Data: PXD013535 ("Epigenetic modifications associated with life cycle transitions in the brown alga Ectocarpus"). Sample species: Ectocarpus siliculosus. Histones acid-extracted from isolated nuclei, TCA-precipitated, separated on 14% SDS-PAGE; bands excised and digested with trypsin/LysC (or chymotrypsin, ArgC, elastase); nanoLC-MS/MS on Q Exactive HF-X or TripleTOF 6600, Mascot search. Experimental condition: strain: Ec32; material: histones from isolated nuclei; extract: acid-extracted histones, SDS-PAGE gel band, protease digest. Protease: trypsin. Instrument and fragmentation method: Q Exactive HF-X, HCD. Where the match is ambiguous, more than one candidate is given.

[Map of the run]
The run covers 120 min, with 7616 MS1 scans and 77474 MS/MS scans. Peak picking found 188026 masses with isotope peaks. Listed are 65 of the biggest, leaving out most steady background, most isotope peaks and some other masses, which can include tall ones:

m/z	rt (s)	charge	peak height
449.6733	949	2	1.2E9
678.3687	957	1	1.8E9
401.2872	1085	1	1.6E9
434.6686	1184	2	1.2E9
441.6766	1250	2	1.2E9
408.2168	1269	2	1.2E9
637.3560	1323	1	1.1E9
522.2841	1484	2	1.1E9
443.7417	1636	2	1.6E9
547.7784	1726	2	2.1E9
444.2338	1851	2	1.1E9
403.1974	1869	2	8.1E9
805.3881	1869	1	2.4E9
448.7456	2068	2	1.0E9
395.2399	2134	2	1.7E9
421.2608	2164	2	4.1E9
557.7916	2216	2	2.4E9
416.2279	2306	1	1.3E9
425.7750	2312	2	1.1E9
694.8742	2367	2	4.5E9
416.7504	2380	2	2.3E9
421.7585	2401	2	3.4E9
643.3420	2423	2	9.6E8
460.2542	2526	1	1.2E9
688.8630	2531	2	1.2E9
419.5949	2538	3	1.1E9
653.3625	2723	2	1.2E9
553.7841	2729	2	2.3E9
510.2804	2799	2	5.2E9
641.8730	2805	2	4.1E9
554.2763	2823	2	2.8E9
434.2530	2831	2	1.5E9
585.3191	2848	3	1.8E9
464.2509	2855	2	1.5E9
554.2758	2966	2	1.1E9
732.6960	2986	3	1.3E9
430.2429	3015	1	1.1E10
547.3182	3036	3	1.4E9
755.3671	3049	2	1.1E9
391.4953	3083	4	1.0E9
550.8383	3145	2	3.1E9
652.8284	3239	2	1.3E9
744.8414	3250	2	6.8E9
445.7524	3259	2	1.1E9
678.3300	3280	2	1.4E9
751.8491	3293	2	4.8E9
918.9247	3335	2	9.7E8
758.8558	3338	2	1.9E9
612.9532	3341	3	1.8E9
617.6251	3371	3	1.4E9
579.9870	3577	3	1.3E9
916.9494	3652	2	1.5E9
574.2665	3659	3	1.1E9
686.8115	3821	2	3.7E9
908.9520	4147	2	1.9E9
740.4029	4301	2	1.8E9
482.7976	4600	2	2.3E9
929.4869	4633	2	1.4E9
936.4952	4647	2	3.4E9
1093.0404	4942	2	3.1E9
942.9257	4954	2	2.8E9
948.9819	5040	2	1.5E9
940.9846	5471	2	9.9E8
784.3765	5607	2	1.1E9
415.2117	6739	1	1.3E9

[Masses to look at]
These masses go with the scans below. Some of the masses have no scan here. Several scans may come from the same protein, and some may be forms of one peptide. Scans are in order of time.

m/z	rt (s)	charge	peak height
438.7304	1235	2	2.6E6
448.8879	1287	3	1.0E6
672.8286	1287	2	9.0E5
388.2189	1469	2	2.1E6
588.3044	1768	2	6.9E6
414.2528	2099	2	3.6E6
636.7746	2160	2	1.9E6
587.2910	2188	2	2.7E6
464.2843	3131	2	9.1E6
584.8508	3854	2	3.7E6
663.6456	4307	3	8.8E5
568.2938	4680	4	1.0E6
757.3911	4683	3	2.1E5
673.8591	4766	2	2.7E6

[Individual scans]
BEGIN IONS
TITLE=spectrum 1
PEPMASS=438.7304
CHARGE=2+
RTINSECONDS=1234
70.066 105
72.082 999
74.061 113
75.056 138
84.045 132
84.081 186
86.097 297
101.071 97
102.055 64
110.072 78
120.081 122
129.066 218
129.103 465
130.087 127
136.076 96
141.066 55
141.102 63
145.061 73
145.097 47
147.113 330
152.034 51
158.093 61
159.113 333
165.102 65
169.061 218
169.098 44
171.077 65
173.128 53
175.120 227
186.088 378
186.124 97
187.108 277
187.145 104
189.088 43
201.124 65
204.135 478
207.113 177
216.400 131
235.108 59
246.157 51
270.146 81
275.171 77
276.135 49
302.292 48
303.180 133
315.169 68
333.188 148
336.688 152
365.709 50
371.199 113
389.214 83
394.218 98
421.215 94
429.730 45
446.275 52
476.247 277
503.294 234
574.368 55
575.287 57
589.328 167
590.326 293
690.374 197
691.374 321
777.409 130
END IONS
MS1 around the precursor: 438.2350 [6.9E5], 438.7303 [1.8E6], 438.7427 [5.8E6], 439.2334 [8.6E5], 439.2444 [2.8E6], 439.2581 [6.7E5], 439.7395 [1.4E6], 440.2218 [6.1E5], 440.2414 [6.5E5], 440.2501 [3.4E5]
Peak annotations: y1 +R at 175.12; y2 +A at 246.16; y3 +S at 333.19; y4 +L at 446.28; y5 +G at 503.29; y6 +S at 590.33; y7 +T at 691.37; b2 +GQ at 186.09; b2-NH3 at 169.06; a2 at 158.09; parent-H2O^2 at 429.73; Imm-T at 74.06; Imm-Q-NH3 at 84.05; Imm-L/I at 86.10; Imm-Q at 101.07
Peptide: GQTSGLSAR
Match confidence: 99%
Other candidates: none found
Likely also present: VSTLSNGAK, charge 2, m/z 438.74; its peaks: y1 at 147.11; b2 at 187.11; y3 at 275.17; y4 at 389.21; y5 at 476.25; y6 at 589.33; y8 at 777.41

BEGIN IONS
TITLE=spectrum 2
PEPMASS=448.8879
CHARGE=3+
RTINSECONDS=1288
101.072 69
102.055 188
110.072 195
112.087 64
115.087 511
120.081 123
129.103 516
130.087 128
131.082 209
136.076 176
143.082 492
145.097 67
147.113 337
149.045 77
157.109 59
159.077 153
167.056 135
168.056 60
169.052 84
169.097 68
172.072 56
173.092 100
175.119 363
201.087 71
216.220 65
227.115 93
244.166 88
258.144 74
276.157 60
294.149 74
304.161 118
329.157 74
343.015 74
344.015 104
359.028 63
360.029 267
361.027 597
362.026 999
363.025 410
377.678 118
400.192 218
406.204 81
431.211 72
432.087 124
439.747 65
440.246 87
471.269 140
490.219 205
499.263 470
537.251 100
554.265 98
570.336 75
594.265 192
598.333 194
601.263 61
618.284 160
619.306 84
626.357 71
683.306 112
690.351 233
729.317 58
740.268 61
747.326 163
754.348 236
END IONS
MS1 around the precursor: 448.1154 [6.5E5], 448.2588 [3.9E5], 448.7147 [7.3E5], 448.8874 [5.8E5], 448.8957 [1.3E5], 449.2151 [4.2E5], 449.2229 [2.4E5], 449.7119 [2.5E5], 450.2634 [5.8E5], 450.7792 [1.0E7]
Peak annotations: y1 +R at 175.12; y2 +E at 304.16; y4 +GE at 490.22; y5 +Q at 618.28; y6 +E at 747.33; b3 +RGD at 329.16; b4 +A at 400.19; b5 +V at 499.26; b6 +V at 598.33; y1-H2O at 157.11; y5-NH3 at 601.26; y6-H2O at 729.32; a5 at 471.27; a6 at 570.34; Imm-Q at 101.07; Imm-E at 102.06; Imm-R-NH3 at 112.09
Peptide: RGDAVVEQGEER
Match confidence: 99%
Other candidates: none found

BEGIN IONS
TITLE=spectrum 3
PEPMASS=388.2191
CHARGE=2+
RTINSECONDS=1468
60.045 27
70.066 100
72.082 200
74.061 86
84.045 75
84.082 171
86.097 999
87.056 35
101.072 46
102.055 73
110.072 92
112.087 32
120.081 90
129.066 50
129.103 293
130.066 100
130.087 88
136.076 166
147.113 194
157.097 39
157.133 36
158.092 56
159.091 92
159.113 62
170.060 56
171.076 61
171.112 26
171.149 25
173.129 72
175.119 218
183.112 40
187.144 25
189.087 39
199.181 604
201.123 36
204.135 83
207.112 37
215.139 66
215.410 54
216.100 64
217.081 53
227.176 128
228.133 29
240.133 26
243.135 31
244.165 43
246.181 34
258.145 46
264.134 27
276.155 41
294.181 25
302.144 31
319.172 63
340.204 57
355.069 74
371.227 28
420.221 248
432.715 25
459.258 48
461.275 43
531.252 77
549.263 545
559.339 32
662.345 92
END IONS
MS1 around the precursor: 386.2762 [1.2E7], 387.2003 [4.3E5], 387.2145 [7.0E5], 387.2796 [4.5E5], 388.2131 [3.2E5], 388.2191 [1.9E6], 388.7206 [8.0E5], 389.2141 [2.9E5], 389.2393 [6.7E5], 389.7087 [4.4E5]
Peak annotations: y1 +R at 175.12; y3 +SG at 319.17; y4 +T at 420.22; y5 +E at 549.26; y6 +L at 662.35; b2 +LL at 227.18; y1-NH3 at 158.09; y3-NH3 at 302.14; y5-H2O at 531.25; a2 at 199.18; TS-H2O internal at 171.08; TS internal at 189.09; LE-CO internal at 215.14; LE internal at 243.14; Imm-S at 60.05; Imm-T at 74.06; Imm-E-H2O at 84.05; Imm-L/I at 86.10; Imm-E at 102.06; Imm-R-NH3 at 112.09
Peptide: LLETSGR
Match confidence: 98%
Other candidates: none found

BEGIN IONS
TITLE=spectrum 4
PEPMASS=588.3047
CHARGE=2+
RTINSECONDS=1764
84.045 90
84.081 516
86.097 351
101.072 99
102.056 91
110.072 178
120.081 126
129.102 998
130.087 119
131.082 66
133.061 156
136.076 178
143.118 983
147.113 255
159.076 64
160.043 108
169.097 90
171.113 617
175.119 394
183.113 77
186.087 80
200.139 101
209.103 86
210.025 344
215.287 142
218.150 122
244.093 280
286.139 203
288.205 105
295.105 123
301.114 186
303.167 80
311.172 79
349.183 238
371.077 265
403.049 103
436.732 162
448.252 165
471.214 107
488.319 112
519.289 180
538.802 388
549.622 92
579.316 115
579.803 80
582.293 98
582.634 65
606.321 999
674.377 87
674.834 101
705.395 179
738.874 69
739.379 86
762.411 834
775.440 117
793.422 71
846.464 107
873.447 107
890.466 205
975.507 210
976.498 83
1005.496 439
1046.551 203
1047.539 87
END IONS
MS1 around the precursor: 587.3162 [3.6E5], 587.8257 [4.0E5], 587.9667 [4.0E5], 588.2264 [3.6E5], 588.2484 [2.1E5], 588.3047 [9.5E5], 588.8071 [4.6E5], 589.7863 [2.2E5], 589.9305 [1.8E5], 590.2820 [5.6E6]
Peak annotations: y1 +R at 175.12; y3 +SS at 349.18; y4 +V at 448.25; y5 +A at 519.29; y6 +S at 606.32; y7 +V at 705.40; y8 +G at 762.41; y9 +Q at 890.47; y10 +D at 1005.50; b2 +AV at 171.11; b3 +D at 286.14; y9-NH3 at 873.45; y9-H2O^2 at 436.73; a2 at 143.12; SA-CO internal at 131.08; SA internal at 159.08; QG internal at 186.09; DQ internal at 244.09; DQG internal at 301.11; Imm-Q-NH3 at 84.05; Imm-Q at 101.07
Peptide: AVDQGVSAVSSR
Match confidence: 99%
Other candidates: none found
Likely also present: KAEATADSLIR, charge 2, m/z 587.83; its peaks: b2 at 200.14; y2 at 288.21; y4 at 488.32; y8 at 846.46; y9 at 975.51; y10 at 1046.55

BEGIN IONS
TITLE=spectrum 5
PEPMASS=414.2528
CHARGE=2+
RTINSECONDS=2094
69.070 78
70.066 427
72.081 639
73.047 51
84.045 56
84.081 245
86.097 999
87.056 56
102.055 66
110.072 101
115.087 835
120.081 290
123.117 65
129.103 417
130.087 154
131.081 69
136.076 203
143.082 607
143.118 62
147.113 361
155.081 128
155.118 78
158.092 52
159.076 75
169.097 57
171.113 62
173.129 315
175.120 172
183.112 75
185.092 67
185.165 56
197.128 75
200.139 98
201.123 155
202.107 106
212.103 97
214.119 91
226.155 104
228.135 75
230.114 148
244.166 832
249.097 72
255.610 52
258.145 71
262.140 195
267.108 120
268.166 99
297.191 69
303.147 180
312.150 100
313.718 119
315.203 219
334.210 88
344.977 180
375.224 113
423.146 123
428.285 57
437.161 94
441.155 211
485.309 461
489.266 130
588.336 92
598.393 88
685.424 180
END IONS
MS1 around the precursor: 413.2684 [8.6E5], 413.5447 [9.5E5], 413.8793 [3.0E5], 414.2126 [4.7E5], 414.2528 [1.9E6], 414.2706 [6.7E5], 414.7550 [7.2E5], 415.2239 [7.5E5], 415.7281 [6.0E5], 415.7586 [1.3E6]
Peak annotations: y1 +K at 147.11; y2 +P at 244.17; y3 +A at 315.20; y4 +L at 428.29; y5 +G at 485.31; y6 +L at 598.39; y7 +S at 685.42; b2 +AA at 143.08; b3 +S at 230.11; y1-H2O at 129.10; y1-NH3 at 130.09; y2-H2O at 226.16; y3-H2O at 297.19; y7-H2O^2 at 334.21; b3-H2O at 212.10; a2 at 115.09; AS-CO internal at 131.08; LG-CO internal at 143.12; AS internal at 159.08; AP internal at 169.10; LG internal at 171.11; SL-CO internal at 173.13; SL-H2O internal at 183.11; SL internal at 201.12; SLG internal at 258.15; Imm-P at 70.07; Imm-K-NH3 at 84.08; Imm-L/I at 86.10
Peptide: AASLGLAPK
Match confidence: 99%
Other candidates: none found

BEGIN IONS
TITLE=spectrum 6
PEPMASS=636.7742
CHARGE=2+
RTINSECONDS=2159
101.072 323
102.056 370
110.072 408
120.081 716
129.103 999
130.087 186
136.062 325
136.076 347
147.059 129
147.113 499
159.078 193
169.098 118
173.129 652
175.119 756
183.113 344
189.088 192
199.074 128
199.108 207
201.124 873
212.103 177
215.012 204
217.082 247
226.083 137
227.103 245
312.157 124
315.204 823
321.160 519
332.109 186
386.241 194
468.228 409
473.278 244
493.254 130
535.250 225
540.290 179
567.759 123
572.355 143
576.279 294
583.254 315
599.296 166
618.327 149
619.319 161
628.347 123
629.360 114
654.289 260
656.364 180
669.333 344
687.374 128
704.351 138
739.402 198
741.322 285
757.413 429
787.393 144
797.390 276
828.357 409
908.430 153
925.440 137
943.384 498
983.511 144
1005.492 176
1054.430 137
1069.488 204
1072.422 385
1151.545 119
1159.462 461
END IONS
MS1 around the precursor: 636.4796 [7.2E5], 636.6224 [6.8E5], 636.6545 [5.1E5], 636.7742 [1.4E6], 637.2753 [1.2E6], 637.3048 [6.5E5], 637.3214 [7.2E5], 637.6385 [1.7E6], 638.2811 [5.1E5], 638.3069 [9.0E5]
Peak annotations: y1 +K at 147.11; y2 +C[Propionamide] at 321.16; y3 +F at 468.23; y4 +D at 583.25; y5 +A at 654.29; y6 +S at 741.32; y7 +S at 828.36; y8 +D at 943.38; y9 +E at 1072.42; y10 +S at 1159.46; b2 +LS at 201.12; y1-H2O at 129.10; y1-NH3 at 130.09; b2-H2O at 183.11; b3-H2O at 312.16; a2 at 173.13; SED internal at 332.11; Imm-E at 102.06; Imm-F at 120.08
Peptide: LSEDSSADFC[Propionamide]K
Match confidence: 90%
Other candidates: none found

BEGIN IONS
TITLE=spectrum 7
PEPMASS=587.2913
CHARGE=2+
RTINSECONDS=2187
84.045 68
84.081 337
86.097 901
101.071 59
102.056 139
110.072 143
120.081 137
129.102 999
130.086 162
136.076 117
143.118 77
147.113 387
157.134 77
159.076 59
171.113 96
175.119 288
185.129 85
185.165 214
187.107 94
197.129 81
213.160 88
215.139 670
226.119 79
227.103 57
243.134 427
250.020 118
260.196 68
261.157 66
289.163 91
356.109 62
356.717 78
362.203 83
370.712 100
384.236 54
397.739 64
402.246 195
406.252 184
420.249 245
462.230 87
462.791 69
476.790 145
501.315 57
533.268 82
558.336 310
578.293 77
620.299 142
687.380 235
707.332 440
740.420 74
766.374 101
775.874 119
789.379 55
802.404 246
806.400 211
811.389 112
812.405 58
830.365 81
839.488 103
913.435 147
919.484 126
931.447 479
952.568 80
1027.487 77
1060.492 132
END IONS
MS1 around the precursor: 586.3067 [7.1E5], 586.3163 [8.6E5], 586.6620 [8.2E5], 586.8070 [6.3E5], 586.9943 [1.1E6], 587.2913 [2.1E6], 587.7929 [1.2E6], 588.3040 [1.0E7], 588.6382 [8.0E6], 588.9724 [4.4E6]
Peak annotations: y1 +R at 175.12; y2 +N at 289.16; y3 +I at 402.25; y4 +V at 501.32; y5 +G at 558.34; y6 +E at 687.38; y7 +D at 802.40; y8 +E at 931.45; y9 +E at 1060.49; b2 +LE at 243.13; y3-H2O at 384.24; y8-H2O at 913.44; a2 at 215.14; Imm-E-H2O at 84.05; Imm-L/I at 86.10; Imm-E at 102.06
Peptide: LEEDEGVINR
Match confidence: 99%
Other candidates: none found
Likely also present: KPRPNFVLVSSASAER, charge 3, m/z 586.66; its peaks: y4 at 462.23; y5 at 533.27; y6 at 620.30; y7 at 707.33; b6 at 740.42; y8 at 806.40; b7 at 839.49; y9 at 919.48; b8 at 952.57

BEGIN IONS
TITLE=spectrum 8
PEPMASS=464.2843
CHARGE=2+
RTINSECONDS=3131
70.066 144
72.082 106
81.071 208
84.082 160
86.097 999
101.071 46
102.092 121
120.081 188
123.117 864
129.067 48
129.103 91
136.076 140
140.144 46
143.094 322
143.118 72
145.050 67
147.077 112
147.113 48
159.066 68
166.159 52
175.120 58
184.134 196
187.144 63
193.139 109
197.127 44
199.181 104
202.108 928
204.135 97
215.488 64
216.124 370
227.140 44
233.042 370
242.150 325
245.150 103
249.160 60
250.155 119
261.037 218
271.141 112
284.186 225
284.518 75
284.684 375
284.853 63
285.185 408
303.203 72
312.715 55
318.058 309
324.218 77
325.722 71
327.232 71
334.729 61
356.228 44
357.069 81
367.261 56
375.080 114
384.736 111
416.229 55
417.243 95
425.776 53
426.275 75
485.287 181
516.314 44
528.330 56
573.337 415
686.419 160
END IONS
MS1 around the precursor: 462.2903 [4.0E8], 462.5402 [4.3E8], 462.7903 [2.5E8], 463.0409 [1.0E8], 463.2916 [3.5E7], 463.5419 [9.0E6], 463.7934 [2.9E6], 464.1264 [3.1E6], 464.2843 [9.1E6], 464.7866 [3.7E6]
Peak annotations: y1 +K at 147.11; y2 +G at 204.14; y3 +V at 303.20; y4 +N at 417.24; y5 +V at 516.31; y6 +G at 573.34; y7 +L at 686.42; b2 +AG at 129.07; b3 +L at 242.15; y1-H2O at 129.10; a2 at 101.07; GVN internal at 271.14; Imm-V at 72.08; Imm-K-NH3 at 84.08; Imm-L/I at 86.10
Peptide: AGLLGVNVGK
Match confidence: 99%
Other candidates: none found

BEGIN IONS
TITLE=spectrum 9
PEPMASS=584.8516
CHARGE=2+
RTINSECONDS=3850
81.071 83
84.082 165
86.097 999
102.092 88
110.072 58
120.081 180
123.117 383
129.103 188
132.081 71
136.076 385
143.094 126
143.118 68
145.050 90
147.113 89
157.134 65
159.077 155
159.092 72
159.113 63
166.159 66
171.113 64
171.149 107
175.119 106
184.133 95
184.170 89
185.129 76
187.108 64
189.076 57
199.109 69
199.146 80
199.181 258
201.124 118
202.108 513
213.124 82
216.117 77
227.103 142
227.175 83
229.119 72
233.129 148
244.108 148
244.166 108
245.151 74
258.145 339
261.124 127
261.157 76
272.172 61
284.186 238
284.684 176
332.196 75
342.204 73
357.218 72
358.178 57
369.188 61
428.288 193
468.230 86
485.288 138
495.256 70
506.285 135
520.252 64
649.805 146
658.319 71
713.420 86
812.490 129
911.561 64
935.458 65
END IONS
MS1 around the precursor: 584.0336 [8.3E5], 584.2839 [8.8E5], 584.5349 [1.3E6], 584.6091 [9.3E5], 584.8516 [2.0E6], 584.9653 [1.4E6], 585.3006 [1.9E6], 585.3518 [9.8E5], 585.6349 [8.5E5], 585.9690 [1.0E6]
Peak annotations: y1 +K at 147.11; y4 +PAL at 428.29; y7 +DGL at 713.42; y8 +V at 812.49; y9 +V at 911.56; b2 +SA at 159.08; b3 +V at 258.15; b4 +V at 357.22; y1-H2O at 129.10; Imm-K-NH3 at 84.08; Imm-L/I at 86.10
Peptide: SAVVVDGLPALK
Match confidence: 99%
Other candidates: none found

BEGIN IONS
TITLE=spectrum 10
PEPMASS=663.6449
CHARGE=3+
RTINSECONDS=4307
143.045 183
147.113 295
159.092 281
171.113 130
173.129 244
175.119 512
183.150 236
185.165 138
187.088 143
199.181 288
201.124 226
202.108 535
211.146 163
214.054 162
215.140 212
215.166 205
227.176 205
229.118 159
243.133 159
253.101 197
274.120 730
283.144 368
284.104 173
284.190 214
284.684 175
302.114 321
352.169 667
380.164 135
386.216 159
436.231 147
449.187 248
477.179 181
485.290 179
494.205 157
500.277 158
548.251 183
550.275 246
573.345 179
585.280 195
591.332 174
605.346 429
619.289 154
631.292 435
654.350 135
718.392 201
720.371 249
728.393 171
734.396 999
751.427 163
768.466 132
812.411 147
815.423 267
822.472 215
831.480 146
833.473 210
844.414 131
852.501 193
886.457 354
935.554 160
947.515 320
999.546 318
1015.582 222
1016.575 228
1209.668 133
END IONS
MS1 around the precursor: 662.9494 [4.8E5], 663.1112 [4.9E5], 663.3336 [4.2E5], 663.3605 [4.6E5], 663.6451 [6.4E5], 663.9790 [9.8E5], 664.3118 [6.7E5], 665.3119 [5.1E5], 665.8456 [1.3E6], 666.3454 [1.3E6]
Peak annotations: y1 +R at 175.12; y5 at 591.33; y6 +H at 728.39; y7 +S at 815.42; y8 +A at 886.46; y9 +L at 999.55; y9^2 at 500.28; y11^2 +PI at 605.35; y13^2 +DD at 720.37; y15^2 +TM[Oxidation] at 844.41; b2 +DW at 302.11; y7-CH4SO at 751.43; y11-CH4SO^2 at 573.35; y12-NH3^2 at 654.35; y15-CH4SO^2 at 812.41; b2-H2O at 284.10; a2 at 274.12; Imm-W at 159.09
Peptide: DWTM[Oxidation]DDPILASHVM[Oxidation]GLR
Match confidence: 99%
Other candidates: none found

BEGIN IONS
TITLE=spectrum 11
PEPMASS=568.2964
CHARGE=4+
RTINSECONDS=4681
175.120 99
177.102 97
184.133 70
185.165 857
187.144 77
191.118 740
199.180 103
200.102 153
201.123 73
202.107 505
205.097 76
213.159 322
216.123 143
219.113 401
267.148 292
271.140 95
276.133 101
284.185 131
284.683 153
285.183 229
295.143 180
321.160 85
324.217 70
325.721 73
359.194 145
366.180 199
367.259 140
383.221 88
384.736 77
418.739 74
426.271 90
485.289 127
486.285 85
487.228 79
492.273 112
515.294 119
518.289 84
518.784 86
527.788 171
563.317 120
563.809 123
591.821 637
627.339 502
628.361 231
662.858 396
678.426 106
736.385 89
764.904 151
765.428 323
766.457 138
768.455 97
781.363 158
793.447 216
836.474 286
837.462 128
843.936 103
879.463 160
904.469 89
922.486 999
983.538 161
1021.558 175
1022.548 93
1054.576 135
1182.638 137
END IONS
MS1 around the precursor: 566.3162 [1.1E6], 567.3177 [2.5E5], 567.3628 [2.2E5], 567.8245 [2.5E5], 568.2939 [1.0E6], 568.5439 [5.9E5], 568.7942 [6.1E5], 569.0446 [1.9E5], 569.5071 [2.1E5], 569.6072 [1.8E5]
Peak annotations: y3 +PDK at 359.19; y4 +R at 515.29; y6 +HL at 765.43; y6^2 at 383.22; y7 +A at 836.47; y7^2 at 418.74; y8 +F at 983.54; y8^2 at 492.27; y9 +A at 1054.58; y9^2 at 527.79; y10^2 +A at 563.32; y11 +G at 1182.64; y11^2 at 591.82; y12^2 +A at 627.34; y13^2 +A at 662.86; y14^2 +F at 736.39; y15^2 +G at 764.90; y17^2 +GT at 843.94; y18^2 +A at 879.46; b2 +AF at 219.11; b3 +F at 366.18; y9-H2O^2 at 518.78; b8-H2O at 781.36; a2 at 191.12; GF-CO internal at 177.10; AAG internal at 200.10; GF internal at 205.10; FF-CO internal at 267.15; AAGA internal at 271.14; FAG internal at 276.13; FF internal at 295.14
Peptide: AFFFAGTGFAAGAAFAHLRPDK
Match confidence: 90%
Other candidates: none found

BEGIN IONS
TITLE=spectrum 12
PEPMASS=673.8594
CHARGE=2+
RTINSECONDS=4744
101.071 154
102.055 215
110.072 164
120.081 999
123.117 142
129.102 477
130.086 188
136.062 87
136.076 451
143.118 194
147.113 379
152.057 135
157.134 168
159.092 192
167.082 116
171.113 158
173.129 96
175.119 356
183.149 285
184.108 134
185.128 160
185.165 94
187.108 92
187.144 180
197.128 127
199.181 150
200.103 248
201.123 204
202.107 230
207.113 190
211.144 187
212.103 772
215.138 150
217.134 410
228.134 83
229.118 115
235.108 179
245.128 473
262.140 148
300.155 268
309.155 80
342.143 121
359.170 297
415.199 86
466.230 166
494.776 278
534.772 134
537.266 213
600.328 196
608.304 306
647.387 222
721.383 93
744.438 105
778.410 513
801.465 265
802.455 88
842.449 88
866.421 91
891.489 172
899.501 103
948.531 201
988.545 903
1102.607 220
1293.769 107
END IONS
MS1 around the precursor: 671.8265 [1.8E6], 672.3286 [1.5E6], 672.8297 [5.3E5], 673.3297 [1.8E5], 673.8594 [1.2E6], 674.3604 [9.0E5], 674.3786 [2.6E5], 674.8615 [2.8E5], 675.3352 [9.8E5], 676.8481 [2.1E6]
Peak annotations: y1 +K at 147.11; y2 +D at 262.14; y4 +GF at 466.23; y5 +A at 537.27; y6 +A at 608.30; y7 +L at 721.38; y8 +G at 778.41; y9 +I at 891.49; y10 +P at 988.55; y10^2 at 494.78; y12^2 +PN at 600.33; b2 +FP at 245.13; b3 +N at 359.17; y1-H2O at 129.10; y1-NH3 at 130.09; b3-NH3 at 342.14; a2 at 217.13; IG-CO internal at 143.12; LA-CO internal at 157.13; IG internal at 171.11; PI-CO internal at 183.15; PN-CO internal at 184.11; LA internal at 185.13; AAG internal at 200.10; PI internal at 211.14; PN internal at 212.10; PNP internal at 309.16; Imm-F at 120.08
Peptide: FPNPIGLAAGFDK
Match confidence: 99%
Other candidates: none found

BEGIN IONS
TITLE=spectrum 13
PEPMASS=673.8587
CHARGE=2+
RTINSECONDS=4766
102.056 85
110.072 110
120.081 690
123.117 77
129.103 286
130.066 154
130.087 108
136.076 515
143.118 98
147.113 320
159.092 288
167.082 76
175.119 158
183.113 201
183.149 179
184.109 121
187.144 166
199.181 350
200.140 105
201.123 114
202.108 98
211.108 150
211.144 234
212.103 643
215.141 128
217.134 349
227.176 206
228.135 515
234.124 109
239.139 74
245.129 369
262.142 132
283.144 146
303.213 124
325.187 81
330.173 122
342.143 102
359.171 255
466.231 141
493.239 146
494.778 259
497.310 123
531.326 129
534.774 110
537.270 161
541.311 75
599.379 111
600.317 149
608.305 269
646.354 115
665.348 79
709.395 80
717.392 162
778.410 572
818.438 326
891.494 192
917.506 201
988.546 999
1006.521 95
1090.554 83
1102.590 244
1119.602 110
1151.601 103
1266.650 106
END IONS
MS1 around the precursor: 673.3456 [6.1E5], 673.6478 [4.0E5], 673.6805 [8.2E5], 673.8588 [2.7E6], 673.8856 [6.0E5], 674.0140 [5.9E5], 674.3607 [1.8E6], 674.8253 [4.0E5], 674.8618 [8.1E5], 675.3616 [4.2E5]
The same precursor as scan 12 and at about the same time. Recurring here: that scan's y2, y4, y5, y6, y8, y9, y10 and y10^2.
Peak annotations: y1 +K at 147.11; y2 +D at 262.14; y4 +GF at 466.23; y5 +A at 537.27; y6 +A at 608.31; y8 +GL at 778.41; y9 +I at 891.49; y10 +P at 988.55; y10^2 at 494.78; y11 +N at 1102.59; b2 +FP at 245.13; b3 +N at 359.17; y1-H2O at 129.10; y1-NH3 at 130.09; b3-NH3 at 342.14; a2 at 217.13; parent-NH3^2 at 665.35; PI-CO internal at 183.15; PN-CO internal at 184.11; PI internal at 211.14; PN internal at 212.10; NPI internal at 325.19; Imm-F at 120.08
Peptide: FPNPIGLAAGFDK
Match confidence: 99%
Other candidates: none found
Likely also present: LNFYTLDYAVTADLDRK, charge 3, m/z 673.35; its peaks: b2 at 228.14; y2 at 303.21; y4 at 531.33; y5 at 646.35; y6 at 717.39; y7 at 818.44; y8 at 917.51; y10 at 1151.60

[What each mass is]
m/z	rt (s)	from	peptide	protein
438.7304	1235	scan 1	GQTSGLSAR	Uncharacterized protein (D8LFG8)
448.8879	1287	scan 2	RGDAVVEQGEER	Uncharacterized protein (D8LFG8)
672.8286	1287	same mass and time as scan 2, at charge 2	RGDAVVEQGEER	Uncharacterized protein (D8LFG8)
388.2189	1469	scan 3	LLETSGR	Uncharacterized protein (D8LFG8)
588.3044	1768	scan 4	AVDQGVSAVSSR	Uncharacterized protein (D8LFG8)
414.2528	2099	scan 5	AASLGLAPK	Dihydroorotate dehydrogenase (quinone), mitochondrial (D8LB11)
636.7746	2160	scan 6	LSEDSSADFC[Propionamide]K	Dihydroorotate dehydrogenase (quinone), mitochondrial (D8LB11)
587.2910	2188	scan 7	LEEDEGVINR	Dihydroorotate dehydrogenase (quinone), mitochondrial (D8LB11)
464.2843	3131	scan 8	AGLLGVNVGK	Dihydroorotate dehydrogenase (quinone), mitochondrial (D8LB11)
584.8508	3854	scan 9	SAVVVDGLPALK	Uncharacterized protein (D8LFG8)
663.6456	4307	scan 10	DWTM[Oxidation]DDPILASHVM[Oxidation]GLR	Dihydroorotate dehydrogenase (quinone), mitochondrial (D8LB11)
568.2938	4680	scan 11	AFFFAGTGFAAGAAFAHLRPDK	Dihydroorotate dehydrogenase (quinone), mitochondrial (D8LB11)
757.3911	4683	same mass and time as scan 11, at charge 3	AFFFAGTGFAAGAAFAHLRPDK	Dihydroorotate dehydrogenase (quinone), mitochondrial (D8LB11)
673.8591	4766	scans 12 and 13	FPNPIGLAAGFDK	Dihydroorotate dehydrogenase (quinone), mitochondrial (D8LB11)

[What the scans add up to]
- Scans 1, 2, 3, 4 and 9: 5 peptides of Uncharacterized protein (Esi_0015_0028, D8LFG8). These scans cover residues 451-490 and 597-608 of its 756 residues.
- Scans 5, 6, 7, 8, 10, 11, 12 and 13: 7 peptides of Dihydroorotate dehydrogenase (quinone), mitochondrial (Esi_0000_0145, D8LB11). These scans cover residues 68-89, 121-159, 196-205, 232-241 and 244-254 of its 464 residues.